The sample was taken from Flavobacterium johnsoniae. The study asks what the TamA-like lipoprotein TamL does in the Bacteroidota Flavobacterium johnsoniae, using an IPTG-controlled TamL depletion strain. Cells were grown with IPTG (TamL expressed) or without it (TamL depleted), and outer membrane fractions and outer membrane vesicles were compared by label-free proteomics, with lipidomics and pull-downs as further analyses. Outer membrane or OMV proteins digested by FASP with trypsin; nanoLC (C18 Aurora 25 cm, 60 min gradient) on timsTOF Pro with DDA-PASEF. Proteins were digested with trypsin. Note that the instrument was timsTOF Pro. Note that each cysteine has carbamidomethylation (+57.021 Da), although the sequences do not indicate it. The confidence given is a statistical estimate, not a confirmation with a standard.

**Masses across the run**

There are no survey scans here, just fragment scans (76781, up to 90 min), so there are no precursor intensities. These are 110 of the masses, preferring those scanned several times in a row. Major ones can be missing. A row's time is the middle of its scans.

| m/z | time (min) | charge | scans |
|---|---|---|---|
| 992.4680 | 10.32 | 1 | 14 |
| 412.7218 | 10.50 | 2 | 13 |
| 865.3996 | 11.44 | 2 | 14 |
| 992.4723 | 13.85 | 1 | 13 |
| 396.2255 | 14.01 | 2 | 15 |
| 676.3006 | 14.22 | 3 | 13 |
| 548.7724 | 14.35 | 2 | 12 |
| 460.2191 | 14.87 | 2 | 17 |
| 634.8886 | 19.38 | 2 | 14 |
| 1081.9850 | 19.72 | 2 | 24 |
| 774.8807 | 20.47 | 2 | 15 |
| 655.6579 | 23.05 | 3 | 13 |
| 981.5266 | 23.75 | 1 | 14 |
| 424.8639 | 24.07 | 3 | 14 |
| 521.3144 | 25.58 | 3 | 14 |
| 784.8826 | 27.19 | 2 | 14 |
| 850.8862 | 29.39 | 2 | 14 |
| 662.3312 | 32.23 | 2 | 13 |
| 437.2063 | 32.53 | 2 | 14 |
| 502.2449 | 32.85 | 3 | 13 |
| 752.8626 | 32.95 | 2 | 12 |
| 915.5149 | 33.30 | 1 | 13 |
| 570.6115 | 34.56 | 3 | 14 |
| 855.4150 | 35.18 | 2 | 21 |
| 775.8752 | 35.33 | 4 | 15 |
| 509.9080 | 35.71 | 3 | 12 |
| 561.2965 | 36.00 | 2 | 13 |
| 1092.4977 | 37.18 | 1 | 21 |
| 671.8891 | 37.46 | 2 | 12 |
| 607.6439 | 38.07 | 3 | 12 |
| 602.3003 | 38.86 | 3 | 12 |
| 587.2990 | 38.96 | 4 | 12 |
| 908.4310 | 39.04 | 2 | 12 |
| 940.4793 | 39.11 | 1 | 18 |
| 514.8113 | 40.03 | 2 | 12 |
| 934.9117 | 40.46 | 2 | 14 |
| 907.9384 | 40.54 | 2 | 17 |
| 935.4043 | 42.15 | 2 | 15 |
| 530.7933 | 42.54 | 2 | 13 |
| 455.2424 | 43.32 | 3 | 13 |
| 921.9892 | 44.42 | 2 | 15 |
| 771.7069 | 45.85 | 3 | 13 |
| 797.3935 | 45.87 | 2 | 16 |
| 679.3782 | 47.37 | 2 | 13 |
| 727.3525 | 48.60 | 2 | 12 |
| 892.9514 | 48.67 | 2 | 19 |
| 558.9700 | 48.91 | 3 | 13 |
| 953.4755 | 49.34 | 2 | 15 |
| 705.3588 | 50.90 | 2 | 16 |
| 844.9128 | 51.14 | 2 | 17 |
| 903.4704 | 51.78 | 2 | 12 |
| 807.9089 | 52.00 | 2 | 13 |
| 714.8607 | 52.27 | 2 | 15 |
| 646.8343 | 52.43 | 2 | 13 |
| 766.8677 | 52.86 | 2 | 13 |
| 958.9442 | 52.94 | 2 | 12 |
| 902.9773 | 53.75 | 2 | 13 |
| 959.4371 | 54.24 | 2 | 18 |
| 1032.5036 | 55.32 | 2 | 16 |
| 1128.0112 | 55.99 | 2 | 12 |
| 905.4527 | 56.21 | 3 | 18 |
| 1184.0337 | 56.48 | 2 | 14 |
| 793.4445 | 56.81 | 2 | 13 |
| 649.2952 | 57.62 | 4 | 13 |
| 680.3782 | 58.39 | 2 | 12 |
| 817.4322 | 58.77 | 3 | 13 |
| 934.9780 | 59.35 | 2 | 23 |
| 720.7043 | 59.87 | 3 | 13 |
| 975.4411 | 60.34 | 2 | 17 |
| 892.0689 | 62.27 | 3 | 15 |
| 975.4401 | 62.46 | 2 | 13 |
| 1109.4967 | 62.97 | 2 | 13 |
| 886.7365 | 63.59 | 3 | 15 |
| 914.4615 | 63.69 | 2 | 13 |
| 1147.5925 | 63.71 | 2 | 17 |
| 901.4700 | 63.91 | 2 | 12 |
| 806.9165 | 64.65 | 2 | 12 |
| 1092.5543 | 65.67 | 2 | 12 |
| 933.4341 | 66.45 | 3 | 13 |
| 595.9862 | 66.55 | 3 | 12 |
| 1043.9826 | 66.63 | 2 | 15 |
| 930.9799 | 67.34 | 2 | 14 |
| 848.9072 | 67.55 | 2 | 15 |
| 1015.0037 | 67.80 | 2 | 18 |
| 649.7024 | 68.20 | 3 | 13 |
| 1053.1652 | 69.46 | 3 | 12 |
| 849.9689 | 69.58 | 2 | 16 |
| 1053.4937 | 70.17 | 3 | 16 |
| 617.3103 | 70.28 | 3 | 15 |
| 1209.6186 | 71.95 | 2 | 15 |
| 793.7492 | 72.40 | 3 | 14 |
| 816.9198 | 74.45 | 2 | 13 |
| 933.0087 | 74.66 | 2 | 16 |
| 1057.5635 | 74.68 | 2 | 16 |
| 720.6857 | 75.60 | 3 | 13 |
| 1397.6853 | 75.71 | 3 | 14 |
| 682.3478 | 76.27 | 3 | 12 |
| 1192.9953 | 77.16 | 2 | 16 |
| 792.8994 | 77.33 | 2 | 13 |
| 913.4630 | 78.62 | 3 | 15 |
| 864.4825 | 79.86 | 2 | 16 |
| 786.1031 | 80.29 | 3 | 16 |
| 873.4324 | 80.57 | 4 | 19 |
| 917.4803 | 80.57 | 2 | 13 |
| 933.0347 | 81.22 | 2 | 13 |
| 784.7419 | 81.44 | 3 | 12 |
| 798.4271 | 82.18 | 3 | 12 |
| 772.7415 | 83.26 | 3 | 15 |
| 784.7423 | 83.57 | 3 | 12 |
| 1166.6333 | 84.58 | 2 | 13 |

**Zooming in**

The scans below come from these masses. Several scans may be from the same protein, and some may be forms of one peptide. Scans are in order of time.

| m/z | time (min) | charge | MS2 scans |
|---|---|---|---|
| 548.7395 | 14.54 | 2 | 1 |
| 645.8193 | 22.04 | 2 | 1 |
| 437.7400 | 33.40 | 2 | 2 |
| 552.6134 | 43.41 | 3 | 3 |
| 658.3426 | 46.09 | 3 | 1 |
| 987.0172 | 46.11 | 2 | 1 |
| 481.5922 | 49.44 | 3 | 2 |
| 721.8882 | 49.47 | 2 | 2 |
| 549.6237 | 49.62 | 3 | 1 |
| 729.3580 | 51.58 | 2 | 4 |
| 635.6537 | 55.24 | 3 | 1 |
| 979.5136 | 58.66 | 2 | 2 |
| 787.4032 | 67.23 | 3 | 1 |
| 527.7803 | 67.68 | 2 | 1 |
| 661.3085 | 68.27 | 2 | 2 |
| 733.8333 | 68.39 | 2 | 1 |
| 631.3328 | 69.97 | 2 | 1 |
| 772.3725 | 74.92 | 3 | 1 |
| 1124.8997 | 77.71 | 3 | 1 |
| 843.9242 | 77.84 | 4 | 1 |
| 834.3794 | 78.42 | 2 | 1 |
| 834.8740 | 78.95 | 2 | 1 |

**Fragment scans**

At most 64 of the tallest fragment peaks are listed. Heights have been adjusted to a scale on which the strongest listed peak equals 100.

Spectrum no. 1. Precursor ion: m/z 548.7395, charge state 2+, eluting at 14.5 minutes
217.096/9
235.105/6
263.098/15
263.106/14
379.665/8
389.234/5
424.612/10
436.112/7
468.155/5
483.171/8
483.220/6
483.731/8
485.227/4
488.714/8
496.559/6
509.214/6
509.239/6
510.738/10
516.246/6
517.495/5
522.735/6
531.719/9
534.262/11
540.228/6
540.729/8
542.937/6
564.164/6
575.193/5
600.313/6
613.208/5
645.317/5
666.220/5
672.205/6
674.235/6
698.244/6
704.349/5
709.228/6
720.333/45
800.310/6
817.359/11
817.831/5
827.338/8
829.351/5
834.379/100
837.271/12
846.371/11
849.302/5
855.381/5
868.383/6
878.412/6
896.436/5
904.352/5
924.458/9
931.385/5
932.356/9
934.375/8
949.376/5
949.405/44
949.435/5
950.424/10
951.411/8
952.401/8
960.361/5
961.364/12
Fragment matches:
y_3 +EIK 389.23
y_6 +GNC 720.33
y_7 +N 834.38
y_8 +D 949.41
b_2 +FD 263.11
b_7 837.27
y_7-NH3 817.36
y_8-H2O 931.39
b_8-H2O 932.36
a_2 235.11
precursor-NH3²⁺ 540.23
precursor-NH3²⁺+i 540.73
Call: FDNGNCEIK
ID confidence: near certain, 98%

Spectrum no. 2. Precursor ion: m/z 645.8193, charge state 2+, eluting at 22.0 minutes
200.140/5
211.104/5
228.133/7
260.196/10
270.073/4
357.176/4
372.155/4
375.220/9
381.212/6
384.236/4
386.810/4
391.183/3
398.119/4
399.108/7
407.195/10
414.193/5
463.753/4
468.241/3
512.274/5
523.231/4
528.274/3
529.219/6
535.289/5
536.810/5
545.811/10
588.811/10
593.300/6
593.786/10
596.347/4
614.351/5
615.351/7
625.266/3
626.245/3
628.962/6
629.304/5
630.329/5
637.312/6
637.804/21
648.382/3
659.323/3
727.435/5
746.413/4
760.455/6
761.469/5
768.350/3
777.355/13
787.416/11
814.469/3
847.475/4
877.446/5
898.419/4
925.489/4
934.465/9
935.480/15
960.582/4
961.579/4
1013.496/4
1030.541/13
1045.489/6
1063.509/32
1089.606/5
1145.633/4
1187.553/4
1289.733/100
Fragment matches:
y_3 +EMK 407.20
y_4 +K 535.29
y_5 +L 648.38
y_7 +ND 877.45
y_8 +G 934.47
y_9 +E 1063.51
b_2 +NL 228.13
b_3 +E 357.18
b_4 +G 414.19
b_9 1013.50
y_9-H2O 1045.49
b_2-NH3 211.10
b_6-H2O 625.27
b_6-NH3 626.25
a_2 200.14
precursor-NH3²⁺ 637.31
Call: NLEGNDLKEMK
ID confidence: near certain, 99%
Likely also present: SLESLKEKDLK/2 at m/z 645.37, with y_2 260.20, y_3 375.22, y_6 760.46, b_7 787.42, b_9 1030.54

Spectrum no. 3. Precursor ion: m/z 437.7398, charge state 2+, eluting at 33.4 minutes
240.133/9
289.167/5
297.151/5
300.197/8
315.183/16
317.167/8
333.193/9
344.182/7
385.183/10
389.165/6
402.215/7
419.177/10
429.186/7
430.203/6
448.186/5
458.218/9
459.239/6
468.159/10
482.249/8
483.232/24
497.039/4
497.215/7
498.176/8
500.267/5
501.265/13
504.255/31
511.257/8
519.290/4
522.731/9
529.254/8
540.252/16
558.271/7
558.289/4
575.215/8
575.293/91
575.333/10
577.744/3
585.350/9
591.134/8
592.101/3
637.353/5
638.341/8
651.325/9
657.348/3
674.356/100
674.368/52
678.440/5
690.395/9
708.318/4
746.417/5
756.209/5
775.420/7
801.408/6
Fragment matches:
y_2 +WK 333.19
y_4 +GN 504.26
y_5 +A 575.29
y_6 +V 674.36
b_3 +SIV 300.20
y_2-H2O 315.18
y_3-NH3 430.20
y_5-NH3 558.27
y_6-NH3 657.35
int AGNW 429.19
Call: SIVAGNWK
ID confidence: very likely, 90%

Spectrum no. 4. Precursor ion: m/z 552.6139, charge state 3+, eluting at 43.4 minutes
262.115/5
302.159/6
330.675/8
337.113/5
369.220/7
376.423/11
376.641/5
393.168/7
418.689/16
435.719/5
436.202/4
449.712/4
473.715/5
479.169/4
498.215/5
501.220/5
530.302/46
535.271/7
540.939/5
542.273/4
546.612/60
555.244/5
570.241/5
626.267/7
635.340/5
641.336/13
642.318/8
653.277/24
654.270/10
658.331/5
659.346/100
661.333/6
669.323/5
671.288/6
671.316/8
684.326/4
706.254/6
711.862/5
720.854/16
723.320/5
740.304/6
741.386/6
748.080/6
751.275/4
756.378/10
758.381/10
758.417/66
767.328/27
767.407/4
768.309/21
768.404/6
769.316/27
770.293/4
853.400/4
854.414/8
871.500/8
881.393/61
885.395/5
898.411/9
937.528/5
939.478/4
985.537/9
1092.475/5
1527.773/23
Fragment matches:
y_4 530.30
y_5 +E 659.35
y_6 +V 758.42
y_7 +I 871.50
y_8 +N 985.54
y_10²⁺ +HF 635.34
y_13 +SGN 1527.77
b_6 671.29
b_7²⁺ +N 393.17
b_8 +I 898.41
b_8²⁺ 449.71
y_5-H2O 641.34
y_5-NH3 642.32
y_6-NH3 741.39
y_12-H2O²⁺ 711.86
b_6-H2O 653.28
b_6-NH3 654.27
b_7-H2O 767.33
b_7-NH3 768.31
b_8-NH3 881.39
b_10-NH3²⁺ 555.24
precursor-H2O³⁺ 546.61
Call: QSGNHFNIVENQLR
ID confidence: near certain, 99%

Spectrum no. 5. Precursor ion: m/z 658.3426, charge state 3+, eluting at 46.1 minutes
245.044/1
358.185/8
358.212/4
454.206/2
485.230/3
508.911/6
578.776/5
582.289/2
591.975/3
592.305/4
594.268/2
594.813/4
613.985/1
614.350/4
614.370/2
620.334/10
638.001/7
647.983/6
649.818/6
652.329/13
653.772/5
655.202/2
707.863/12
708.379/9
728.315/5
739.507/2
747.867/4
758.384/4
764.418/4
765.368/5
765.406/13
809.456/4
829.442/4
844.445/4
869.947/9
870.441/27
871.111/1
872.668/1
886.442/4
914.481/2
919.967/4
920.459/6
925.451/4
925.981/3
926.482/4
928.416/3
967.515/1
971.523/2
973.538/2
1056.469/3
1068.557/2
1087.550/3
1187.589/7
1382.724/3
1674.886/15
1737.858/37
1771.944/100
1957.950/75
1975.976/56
Fragment matches:
y_5 614.35
y_8 +NSR 971.52
y_10 +TD 1187.59
y_12²⁺ +VQ 707.86
y_13²⁺ +L 764.42
y_14 +F 1674.89
y_15 +P 1771.94
y_9-H2O 1068.56
y_11-NH3²⁺ 649.82
y_14-NH3²⁺ 829.44
b_8-NH3 870.44
precursor-H2O³⁺ 652.33
int NSR 358.19
int PFL 358.21
Call: NSPFLVQTDNSRPQEIK
ID confidence: very likely, 90%

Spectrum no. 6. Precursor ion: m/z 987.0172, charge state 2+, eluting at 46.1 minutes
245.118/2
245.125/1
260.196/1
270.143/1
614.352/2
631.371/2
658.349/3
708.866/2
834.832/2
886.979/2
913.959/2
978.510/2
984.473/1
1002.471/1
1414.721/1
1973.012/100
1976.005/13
Fragment matches:
y_2 +IK 260.20
y_5 +PQE 614.35
y_12 1414.72
b_6 658.35
b_9 +QTD 1002.47
b_16²⁺ 913.96
b_9-H2O 984.47
precursor-NH3²⁺ 978.51
Call: NSPFLVQTDNSRPQEIK
ID confidence: very likely, 90%

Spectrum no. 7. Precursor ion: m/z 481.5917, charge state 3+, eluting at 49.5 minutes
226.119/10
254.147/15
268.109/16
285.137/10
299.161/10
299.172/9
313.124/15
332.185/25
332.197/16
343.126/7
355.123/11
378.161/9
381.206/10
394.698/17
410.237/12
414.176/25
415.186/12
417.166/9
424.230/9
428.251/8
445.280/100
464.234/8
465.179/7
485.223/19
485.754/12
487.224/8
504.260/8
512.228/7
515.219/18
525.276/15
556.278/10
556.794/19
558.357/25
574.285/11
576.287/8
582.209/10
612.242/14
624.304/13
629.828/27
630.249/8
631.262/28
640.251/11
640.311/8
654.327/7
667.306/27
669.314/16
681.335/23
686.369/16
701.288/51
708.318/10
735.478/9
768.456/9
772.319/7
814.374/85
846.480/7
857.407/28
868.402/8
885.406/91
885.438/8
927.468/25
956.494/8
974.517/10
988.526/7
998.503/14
Fragment matches:
y_4 445.28
y_5 +L 558.36
y_9 974.52
y_11²⁺ +FH 629.83
y_12²⁺ +I 686.37
b_3 +AIF 332.20
b_7 814.37
b_8 +A 885.41
b_9 +L 998.50
y_4-NH3 428.25
y_9-H2O 956.49
b_6-H2O 681.34
b_12-NH3²⁺ 640.31
int IAN 299.17
int FHE 414.18
Call: AIFHETDALIANK
ID confidence: near certain, 99%

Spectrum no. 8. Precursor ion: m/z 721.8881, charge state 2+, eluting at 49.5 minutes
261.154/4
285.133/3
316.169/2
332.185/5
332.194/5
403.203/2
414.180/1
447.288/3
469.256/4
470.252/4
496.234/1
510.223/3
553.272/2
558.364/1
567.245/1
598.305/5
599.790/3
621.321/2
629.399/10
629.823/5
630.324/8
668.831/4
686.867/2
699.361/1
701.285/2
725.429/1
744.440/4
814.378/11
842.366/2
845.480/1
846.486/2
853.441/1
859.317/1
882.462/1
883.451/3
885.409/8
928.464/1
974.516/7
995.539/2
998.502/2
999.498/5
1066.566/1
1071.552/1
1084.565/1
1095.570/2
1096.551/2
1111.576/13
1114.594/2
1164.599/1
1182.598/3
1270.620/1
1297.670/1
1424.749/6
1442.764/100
Same neutral mass as scan 7, in a different charge state and at about the same time. Shared peaks include scan 7's b_3, b_7, b_8, b_9, y_5, y_9 and y_11²⁺.
Fragment matches:
y_2 +NK 261.15
y_5 +LIA 558.36
y_6 +A 629.40
y_7 +D 744.44
y_8 +T 845.48
y_9 +E 974.52
y_11²⁺ +FH 629.82
b_3 +AIF 332.19
b_4 +H 469.26
b_5 +E 598.31
b_7 +TD 814.38
b_8 +A 885.41
b_9 +L 998.50
b_10 +I 1111.58
b_11 +A 1182.60
y_11-NH3²⁺ 621.32
b_11-H2O 1164.60
precursor 1442.76
int FHE 414.18
y_11²⁺+i 630.32
Call: AIFHETDALIANK
ID confidence: near certain, 99%

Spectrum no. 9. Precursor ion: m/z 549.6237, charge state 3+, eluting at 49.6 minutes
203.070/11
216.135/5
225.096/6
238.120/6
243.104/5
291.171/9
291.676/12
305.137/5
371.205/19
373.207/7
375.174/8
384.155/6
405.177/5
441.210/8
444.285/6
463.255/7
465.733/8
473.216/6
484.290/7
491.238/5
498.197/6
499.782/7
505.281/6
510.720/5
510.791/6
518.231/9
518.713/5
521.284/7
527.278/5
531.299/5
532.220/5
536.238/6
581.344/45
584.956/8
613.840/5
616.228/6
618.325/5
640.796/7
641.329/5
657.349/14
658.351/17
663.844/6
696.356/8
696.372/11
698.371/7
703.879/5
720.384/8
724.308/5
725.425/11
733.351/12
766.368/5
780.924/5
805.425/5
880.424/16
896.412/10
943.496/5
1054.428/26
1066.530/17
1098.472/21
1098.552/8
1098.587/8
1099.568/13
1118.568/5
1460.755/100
Fragment matches:
y_2 +SH 243.10
y_3 +K 371.21
y_4 +I 484.29
y_5 +P 581.34
y_5²⁺ 291.17
y_6 +D 696.37
y_8²⁺ +SF 465.73
y_10 +PA 1098.55
y_11²⁺ +K 613.84
y_12²⁺ +S 657.35
y_13 +F 1460.76
b_10 1066.53
y_2-H2O 225.10
b_5-H2O 531.30
Call: SVFSKPASFDPIKSH
ID confidence: near certain, 99%

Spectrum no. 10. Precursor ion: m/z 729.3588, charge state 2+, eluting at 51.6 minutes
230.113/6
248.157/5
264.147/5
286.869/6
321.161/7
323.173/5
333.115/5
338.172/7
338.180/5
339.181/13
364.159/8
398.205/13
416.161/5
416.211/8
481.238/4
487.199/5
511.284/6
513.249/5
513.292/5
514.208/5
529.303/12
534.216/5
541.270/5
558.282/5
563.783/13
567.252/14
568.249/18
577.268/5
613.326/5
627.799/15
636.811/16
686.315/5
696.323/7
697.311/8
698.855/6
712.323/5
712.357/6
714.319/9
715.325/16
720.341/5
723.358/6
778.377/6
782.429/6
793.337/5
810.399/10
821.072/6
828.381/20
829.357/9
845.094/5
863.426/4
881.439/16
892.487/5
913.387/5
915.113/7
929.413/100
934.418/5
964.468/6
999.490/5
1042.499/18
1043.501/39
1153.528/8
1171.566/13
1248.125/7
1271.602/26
Fragment matches:
y_2 +YR 338.18
y_4 +ND 567.25
y_5 +F 714.32
y_7 +TN 929.41
y_8 +I 1042.50
y_10 +TQ 1271.60
b_4 416.21
b_5 +I 529.30
y_2-NH3 321.16
y_9-NH3 1153.53
y_9-NH3²⁺ 577.27
y_10-NH3²⁺ 627.80
b_4-H2O 398.21
b_5-H2O 511.28
b_6-NH3 613.33
precursor-H2O²⁺ 720.34
int TQ 230.11
Call: SVTQITNFNDYR
ID confidence: near certain, 99%

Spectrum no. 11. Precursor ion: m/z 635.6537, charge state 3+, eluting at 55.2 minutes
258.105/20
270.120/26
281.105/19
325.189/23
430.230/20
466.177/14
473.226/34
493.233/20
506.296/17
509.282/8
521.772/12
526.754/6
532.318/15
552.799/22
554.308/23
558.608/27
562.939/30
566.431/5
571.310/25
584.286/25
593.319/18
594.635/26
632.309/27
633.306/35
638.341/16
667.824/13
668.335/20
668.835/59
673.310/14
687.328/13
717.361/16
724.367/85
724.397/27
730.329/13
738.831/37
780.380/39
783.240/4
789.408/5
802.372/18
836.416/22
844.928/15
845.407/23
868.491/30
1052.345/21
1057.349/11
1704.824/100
Fragment matches:
y_6 802.37
y_8²⁺ +HI 526.75
y_10²⁺ +PN 632.31
y_11²⁺ +A 667.82
y_12²⁺ +I 724.37
y_14 +EQ 1704.82
b_5 571.31
b_8-NH3 836.42
Call: SIEQIAPNHIMIMHDR
ID confidence: very likely, 90%

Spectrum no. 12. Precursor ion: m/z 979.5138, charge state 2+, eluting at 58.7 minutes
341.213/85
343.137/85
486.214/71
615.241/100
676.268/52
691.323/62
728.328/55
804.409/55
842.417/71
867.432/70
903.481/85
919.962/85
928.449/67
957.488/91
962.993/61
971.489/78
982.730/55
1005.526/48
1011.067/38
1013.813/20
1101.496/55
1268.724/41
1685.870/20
Fragment matches:
y_7 691.32
y_8 +L 804.41
y_9 +V 903.48
b_3 +LIN 341.21
Call: LINNNGSQITVLDASGDVK
ID confidence: toss-up, 60%

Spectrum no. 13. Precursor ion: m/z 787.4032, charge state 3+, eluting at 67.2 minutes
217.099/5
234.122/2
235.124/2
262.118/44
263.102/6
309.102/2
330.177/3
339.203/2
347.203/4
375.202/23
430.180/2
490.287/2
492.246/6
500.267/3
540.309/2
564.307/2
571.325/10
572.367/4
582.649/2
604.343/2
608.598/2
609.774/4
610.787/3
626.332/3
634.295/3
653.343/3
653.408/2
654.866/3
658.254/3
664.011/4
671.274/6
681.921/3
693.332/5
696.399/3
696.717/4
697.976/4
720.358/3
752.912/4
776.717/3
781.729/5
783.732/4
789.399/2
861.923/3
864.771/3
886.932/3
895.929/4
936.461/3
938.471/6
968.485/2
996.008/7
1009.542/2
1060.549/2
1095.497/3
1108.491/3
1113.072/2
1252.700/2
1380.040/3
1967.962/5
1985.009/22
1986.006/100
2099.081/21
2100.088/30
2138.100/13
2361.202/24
Fragment matches:
y_9 1108.49
y_17 1986.01
b_2 +FN 262.12
b_3 +L 375.20
b_5 +PV 571.33
b_11 1252.70
b_17²⁺ 968.49
b_18 +Y 2099.08
y_10-H2O²⁺ 609.77
y_15-NH3²⁺ 886.93
y_16-NH3²⁺ 936.46
y_17-H2O 1967.96
a_2 234.12
a_3 347.20
precursor-NH3³⁺ 781.73
int PIQ 339.20
int PVSQK 540.31
b_18+i 2100.09
Call: FNLPVSQKPIQTANSFYYDK
ID confidence: long shot, 30%

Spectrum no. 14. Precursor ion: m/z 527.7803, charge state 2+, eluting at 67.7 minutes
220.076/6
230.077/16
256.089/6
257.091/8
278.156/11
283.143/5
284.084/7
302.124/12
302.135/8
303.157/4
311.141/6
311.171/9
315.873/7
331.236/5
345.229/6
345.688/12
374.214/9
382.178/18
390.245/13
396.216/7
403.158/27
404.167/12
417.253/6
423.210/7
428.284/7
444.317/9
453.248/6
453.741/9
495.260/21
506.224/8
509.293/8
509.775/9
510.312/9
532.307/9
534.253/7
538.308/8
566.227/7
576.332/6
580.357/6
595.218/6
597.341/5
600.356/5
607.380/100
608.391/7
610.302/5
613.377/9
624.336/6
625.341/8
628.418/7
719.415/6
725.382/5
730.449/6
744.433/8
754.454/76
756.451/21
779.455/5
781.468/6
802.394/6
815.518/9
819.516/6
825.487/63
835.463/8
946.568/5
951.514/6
Fragment matches:
y_3 +LAK 331.24
y_4 +L 444.32
y_5 +Y 607.38
y_6 +F 754.45
y_7 +A 825.49
b_2 +DN 230.08
b_3-NH3 284.08
int AFY 382.18
int AFYL 495.26
Call: DNAFYLLAK
ID confidence: near certain, 99%

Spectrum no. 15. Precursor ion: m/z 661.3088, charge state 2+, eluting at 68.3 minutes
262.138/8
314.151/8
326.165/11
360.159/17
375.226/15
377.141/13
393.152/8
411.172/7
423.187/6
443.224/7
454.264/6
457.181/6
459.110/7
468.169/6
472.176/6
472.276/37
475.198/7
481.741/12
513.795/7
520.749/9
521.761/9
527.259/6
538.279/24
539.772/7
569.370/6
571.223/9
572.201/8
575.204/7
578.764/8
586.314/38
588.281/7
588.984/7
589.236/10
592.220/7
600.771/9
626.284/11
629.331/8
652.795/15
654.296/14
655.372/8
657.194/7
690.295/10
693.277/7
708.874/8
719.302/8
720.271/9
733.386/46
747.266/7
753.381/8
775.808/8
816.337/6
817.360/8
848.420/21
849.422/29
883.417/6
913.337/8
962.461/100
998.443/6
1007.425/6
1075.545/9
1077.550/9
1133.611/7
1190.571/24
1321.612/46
Fragment matches:
y_2 +DK 262.14
y_3 +I 375.23
y_4 +P 472.28
y_5 +N 586.31
y_6 +F 733.39
y_7 +D 848.42
y_8 +N 962.46
y_8²⁺ 481.74
y_9 +L 1075.55
y_9²⁺ 538.28
y_10 +D 1190.57
b_3 +MDL 360.16
b_5 +ND 589.24
y_4-H2O 454.26
b_4-NH3 457.18
b_5-H2O 571.22
b_5-NH3 572.20
precursor-NH3²⁺ 652.80
precursor 1321.61
Call: MDLNDFNPIDK
ID confidence: near certain, 99%

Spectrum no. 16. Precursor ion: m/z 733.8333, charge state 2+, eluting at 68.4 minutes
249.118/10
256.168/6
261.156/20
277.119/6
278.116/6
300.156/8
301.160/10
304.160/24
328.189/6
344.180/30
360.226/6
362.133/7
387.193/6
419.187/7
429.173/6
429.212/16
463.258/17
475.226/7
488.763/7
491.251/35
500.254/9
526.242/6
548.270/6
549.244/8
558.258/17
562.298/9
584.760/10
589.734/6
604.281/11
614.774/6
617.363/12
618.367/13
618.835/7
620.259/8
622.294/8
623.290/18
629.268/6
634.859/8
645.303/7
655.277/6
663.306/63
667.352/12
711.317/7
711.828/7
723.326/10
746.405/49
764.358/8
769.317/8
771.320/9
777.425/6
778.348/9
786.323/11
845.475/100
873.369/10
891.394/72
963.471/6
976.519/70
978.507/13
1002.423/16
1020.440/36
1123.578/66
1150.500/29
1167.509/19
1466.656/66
Fragment matches:
y_2 +ER 304.16
y_3 +D 419.19
y_5 +PF 663.31
y_7 +NN 891.39
y_8 +E 1020.44
y_9 +F 1167.51
b_3 +EGL 300.16
y_5-H2O 645.30
y_7-H2O 873.37
y_8-H2O 1002.42
y_9-NH3 1150.50
b_4-H2O 429.21
b_5-H2O 558.26
precursor 1466.66
Call: EGLFENNPFDER
ID confidence: near certain, 99%
Likely also present: TEIFMVESGIVNK/2 at m/z 733.88, with y_2 261.16, b_3 344.18, y_3 360.23, b_4 491.25, y_6 617.36, b_5 622.29, y_7 746.41, y_8 845.48, y_9 976.52, y_10 1123.58

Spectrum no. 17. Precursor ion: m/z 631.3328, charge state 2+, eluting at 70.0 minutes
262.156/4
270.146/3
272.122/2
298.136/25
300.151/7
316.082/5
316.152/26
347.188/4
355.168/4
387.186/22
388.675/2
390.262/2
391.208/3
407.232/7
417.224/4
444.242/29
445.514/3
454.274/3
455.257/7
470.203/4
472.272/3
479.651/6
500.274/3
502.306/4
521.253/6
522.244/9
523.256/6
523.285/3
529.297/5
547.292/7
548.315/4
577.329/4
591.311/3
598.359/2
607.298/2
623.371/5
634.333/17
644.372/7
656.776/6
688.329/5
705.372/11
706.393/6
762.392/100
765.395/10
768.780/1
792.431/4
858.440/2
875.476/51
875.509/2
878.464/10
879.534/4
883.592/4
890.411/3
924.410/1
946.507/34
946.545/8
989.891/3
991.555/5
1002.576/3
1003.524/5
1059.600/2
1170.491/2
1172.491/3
Fragment matches:
y_4 521.25
y_5 +L 634.33
y_6 +A 705.37
y_7 +G 762.39
y_8 +I 875.48
y_9 +A 946.51
y_10 +L 1059.60
b_3 +DSL 316.15
b_4 +A 387.19
b_5 +I 500.27
y_8-NH3 858.44
b_3-H2O 298.14
Call: DSLAIGALMNTR
ID confidence: near certain, 99%

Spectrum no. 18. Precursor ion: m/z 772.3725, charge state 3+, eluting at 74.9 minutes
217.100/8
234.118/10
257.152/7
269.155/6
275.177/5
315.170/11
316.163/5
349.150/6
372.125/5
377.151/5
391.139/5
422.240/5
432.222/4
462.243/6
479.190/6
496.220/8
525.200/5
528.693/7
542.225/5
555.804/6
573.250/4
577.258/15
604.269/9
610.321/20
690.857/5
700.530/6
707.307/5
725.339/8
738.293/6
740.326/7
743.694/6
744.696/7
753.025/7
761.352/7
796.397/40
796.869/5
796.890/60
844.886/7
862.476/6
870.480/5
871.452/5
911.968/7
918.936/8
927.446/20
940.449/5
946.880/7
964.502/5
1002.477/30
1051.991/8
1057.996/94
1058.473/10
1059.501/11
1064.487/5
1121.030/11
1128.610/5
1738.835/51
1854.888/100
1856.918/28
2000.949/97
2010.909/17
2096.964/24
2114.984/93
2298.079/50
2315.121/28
Fragment matches:
y_2 +QK 275.18
y_3 +F 422.24
y_5 +TS 610.32
y_9 1128.61
y_13²⁺ 796.40
y_14 +F 1738.84
y_15²⁺ +D 927.45
y_16 +F 2000.95
y_17 +N 2114.98
y_17²⁺ 1058.00
b_3 +SLN 315.17
b_4 +F 462.24
b_5 +D 577.26
b_12²⁺ 740.33
b_13²⁺ +I 796.87
y_9-H2O²⁺ 555.80
y_15-NH3²⁺ 918.94
y_17-H2O 2096.96
b_6-NH3 707.31
b_14-NH3²⁺ 844.89
precursor 2315.12
int NFD 377.15
Call: SLNFDFPDNHEYIITSFQK
ID confidence: near certain, 99%

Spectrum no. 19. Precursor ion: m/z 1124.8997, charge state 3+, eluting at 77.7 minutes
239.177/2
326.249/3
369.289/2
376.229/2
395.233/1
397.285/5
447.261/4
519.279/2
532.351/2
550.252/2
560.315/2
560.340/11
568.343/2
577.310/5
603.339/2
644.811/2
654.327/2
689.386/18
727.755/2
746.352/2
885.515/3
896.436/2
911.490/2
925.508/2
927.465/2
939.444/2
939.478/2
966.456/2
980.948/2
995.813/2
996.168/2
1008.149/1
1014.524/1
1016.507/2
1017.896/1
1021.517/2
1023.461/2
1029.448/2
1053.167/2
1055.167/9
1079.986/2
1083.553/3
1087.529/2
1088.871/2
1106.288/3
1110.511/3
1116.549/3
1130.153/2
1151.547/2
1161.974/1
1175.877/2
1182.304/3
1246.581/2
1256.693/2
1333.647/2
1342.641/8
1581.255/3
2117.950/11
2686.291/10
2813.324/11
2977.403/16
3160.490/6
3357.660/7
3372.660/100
Fragment matches:
y_10²⁺ 644.81
y_19 2117.95
y_21²⁺ +AI 1151.55
y_24²⁺ +PVW 1342.64
y_25 +E 2813.32
y_28 +LAY 3160.49
b_3 +IVL 326.25
b_4 +A 397.29
b_5 +Y 560.34
b_6 +E 689.39
b_8 +PV 885.52
y_24-H2O²⁺ 1333.65
a_4 369.29
a_5 532.35
precursor 3372.66
int VLAY 447.26
Call: IVLAYEPVWAIGTGETASPEQAQEMHEFIR
ID confidence: very likely, 90%

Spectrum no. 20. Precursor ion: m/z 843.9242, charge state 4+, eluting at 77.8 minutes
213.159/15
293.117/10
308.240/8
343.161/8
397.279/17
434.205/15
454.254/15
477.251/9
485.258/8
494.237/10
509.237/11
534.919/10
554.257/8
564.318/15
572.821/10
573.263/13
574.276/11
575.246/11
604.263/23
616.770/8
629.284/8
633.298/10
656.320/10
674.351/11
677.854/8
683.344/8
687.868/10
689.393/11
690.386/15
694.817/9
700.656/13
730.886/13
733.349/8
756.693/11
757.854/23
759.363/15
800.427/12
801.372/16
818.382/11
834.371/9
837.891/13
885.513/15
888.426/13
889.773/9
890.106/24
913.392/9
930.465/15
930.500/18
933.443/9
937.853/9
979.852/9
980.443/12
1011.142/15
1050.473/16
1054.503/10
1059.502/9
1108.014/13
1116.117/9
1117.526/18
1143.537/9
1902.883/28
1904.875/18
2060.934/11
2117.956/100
The same neutral mass as scan 19, at another charge and at about the same time. The peaks in common include that scan's b_4, b_6, b_8 and y_19.
Fragment matches:
y_4 564.32
y_12²⁺ 757.85
y_13²⁺ +S 801.37
y_16 +ETA 1902.88
y_17²⁺ +G 980.44
y_18 +T 2060.93
y_19 +G 2117.96
y_19²⁺ 1059.50
b_2 +IV 213.16
b_4 +LA 397.28
b_6 +YE 689.39
b_8 +PV 885.51
y_9-NH3 1143.54
y_19-H2O²⁺ 1050.47
int PEQAQ 554.26
Call: IVLAYEPVWAIGTGETASPEQAQEMHEFIR
ID confidence: very likely, 90%

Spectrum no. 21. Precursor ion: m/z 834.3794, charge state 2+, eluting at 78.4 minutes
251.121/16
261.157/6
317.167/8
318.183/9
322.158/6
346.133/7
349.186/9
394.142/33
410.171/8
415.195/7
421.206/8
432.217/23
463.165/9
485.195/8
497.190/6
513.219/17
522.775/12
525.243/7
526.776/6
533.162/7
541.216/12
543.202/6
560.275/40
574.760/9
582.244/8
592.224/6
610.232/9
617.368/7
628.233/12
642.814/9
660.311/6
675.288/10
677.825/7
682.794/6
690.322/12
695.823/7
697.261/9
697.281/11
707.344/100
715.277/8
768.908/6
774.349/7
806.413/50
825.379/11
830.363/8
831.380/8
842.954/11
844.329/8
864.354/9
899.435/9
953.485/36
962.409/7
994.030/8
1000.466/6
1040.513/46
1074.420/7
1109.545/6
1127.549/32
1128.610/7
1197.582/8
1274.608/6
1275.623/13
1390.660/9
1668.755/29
Fragment matches:
y_3 +GGK 261.16
y_4 +G 318.18
y_5 +N 432.22
y_6 +Q 560.28
y_7 +F 707.34
y_8 +V 806.41
y_9 +F 953.49
y_10 +S 1040.51
y_11 +S 1127.55
y_12 +F 1274.61
b_3 +MFD 394.14
b_4 +F 541.22
b_5 +S 628.23
b_6 +S 715.28
y_5-NH3 415.20
y_7-NH3 690.32
y_11-H2O 1109.55
b_5-H2O 610.23
b_6-H2O 697.26
b_7-H2O 844.33
a_2 251.12
a_4 513.22
precursor-H2O²⁺ 825.38
int FDF 410.17
int SSFV 421.21
Call: MFDFSSFVFQNGGGK
ID confidence: near certain, 99%

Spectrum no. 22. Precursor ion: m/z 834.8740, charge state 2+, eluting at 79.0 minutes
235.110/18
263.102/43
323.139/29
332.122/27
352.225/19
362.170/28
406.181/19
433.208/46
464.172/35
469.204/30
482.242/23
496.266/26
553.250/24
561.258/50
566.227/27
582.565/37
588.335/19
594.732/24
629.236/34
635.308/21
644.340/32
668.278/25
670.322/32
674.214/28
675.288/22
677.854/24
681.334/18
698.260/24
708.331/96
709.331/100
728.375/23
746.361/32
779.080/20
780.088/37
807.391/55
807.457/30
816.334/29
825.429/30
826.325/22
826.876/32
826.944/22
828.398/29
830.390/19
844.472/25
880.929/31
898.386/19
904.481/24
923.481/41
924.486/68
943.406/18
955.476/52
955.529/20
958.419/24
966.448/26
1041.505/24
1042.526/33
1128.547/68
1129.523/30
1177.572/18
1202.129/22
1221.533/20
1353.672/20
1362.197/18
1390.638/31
Against scan 21, the neutral mass is about 0.99 Da heavier. Moved by the same mass: that scan's y_5 to 433.21, y_6 to 561.26, y_7 to 708.33, y_8 to 807.39, y_10 to 1041.51.
Fragment matches:
y_5 433.21
y_6 +Q 561.26
y_7 +F 708.33
y_8 +V 807.39
y_10 +SF 1041.51
y_11 +S 1128.55
y_13 +DF 1390.64
b_8-H2O 943.41
Call: MFDFSSFVFQN[Deamidated]GGGK
ID confidence: likely, 80%

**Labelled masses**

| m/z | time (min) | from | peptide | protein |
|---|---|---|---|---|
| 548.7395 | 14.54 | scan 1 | FDNGNCEIK | Uncharacterized protein (A5FLM0) |
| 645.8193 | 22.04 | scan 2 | NLEGNDLKEMK | Peptidase subfamily M16B-like protein (A5FJP3) |
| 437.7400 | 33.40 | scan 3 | SIVAGNWK | tpiA |
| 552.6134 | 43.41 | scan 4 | QSGNHFNIVENQLR | tpiA |
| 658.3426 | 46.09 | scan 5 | NSPFLVQTDNSRPQEIK | Uncharacterized protein (A5FLM0) |
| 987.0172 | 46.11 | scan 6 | NSPFLVQTDNSRPQEIK | Uncharacterized protein (A5FLM0) |
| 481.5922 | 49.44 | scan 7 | AIFHETDALIANK | tpiA |
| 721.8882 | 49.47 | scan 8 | AIFHETDALIANK | tpiA |
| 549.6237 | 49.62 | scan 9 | SVFSKPASFDPIKSH | Uncharacterized protein (A5FLM0) |
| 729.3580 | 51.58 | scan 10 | SVTQITNFNDYR | Peptidase subfamily M16B-like protein (A5FJP3) |
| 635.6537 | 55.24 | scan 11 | SIEQIAPNHIMIMHDR | Transporter, CPA2 family (A0A1M5TER6) |
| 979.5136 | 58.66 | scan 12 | LINNNGSQITVLDASGDVK (uncertain) | Transporter, CPA2 family (A0A1M5TER6), if the peptide is right |
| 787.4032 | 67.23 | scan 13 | FNLPVSQKPIQTANSFYYDK (only a guess) | Uncharacterized protein (A5FLM0), if the peptide is right |
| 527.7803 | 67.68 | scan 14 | DNAFYLLAK | Uncharacterized protein (A5FLM0) |
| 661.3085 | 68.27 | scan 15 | MDLNDFNPIDK | Uncharacterized protein (A5FLM0) |
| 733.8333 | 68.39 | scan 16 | EGLFENNPFDER | Transporter, CPA2 family (A0A1M5TER6) |
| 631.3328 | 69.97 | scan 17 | DSLAIGALMNTR | Transporter, CPA2 family (A0A1M5TER6) |
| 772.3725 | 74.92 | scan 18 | SLNFDFPDNHEYIITSFQK | Uncharacterized protein (A5FLM0) |
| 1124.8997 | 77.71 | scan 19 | IVLAYEPVWAIGTGETASPEQAQEMHEFIR | tpiA |
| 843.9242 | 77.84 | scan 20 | IVLAYEPVWAIGTGETASPEQAQEMHEFIR | tpiA |
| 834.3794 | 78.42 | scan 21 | MFDFSSFVFQNGGGK | Uncharacterized protein (A5FLM0) |
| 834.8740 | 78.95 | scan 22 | MFDFSSFVFQN[Deamidated]GGGK (uncertain) | Uncharacterized protein (A5FLM0), if the peptide is right |

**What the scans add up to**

- Scans 1, 5, 6, 9, 14, 15, 18 and 21: 7 peptides of Uncharacterized protein (Fjoh_0865, A5FLM0). These scans cover residues 123-150, 162-185, 201-211, 312-328 and 470-484 of its 484 residues. Scans 13 and 22 may belong here too.
- Scans 2 and 10: 2 peptides of Peptidase subfamily M16B-like protein (Fjoh_1543, A5FJP3). These scans cover residues 561-571 and 633-644 of its 682 residues.
- Scans 3, 4, 7, 8, 19 and 20: 4 peptides of Triosephosphate isomerase (tpiA, A5FE44). These scans cover residues 4-11, 100-112, 135-148 and 162-191 of its 250 residues.
- Scans 11, 16 and 17: 3 peptides of Transporter, CPA2 family (SAMN05444388_11199, A0A1M5TER6). These scans cover residues 405-416, 614-625 and 699-714 of its 756 residues. Scan 12 may belong here too.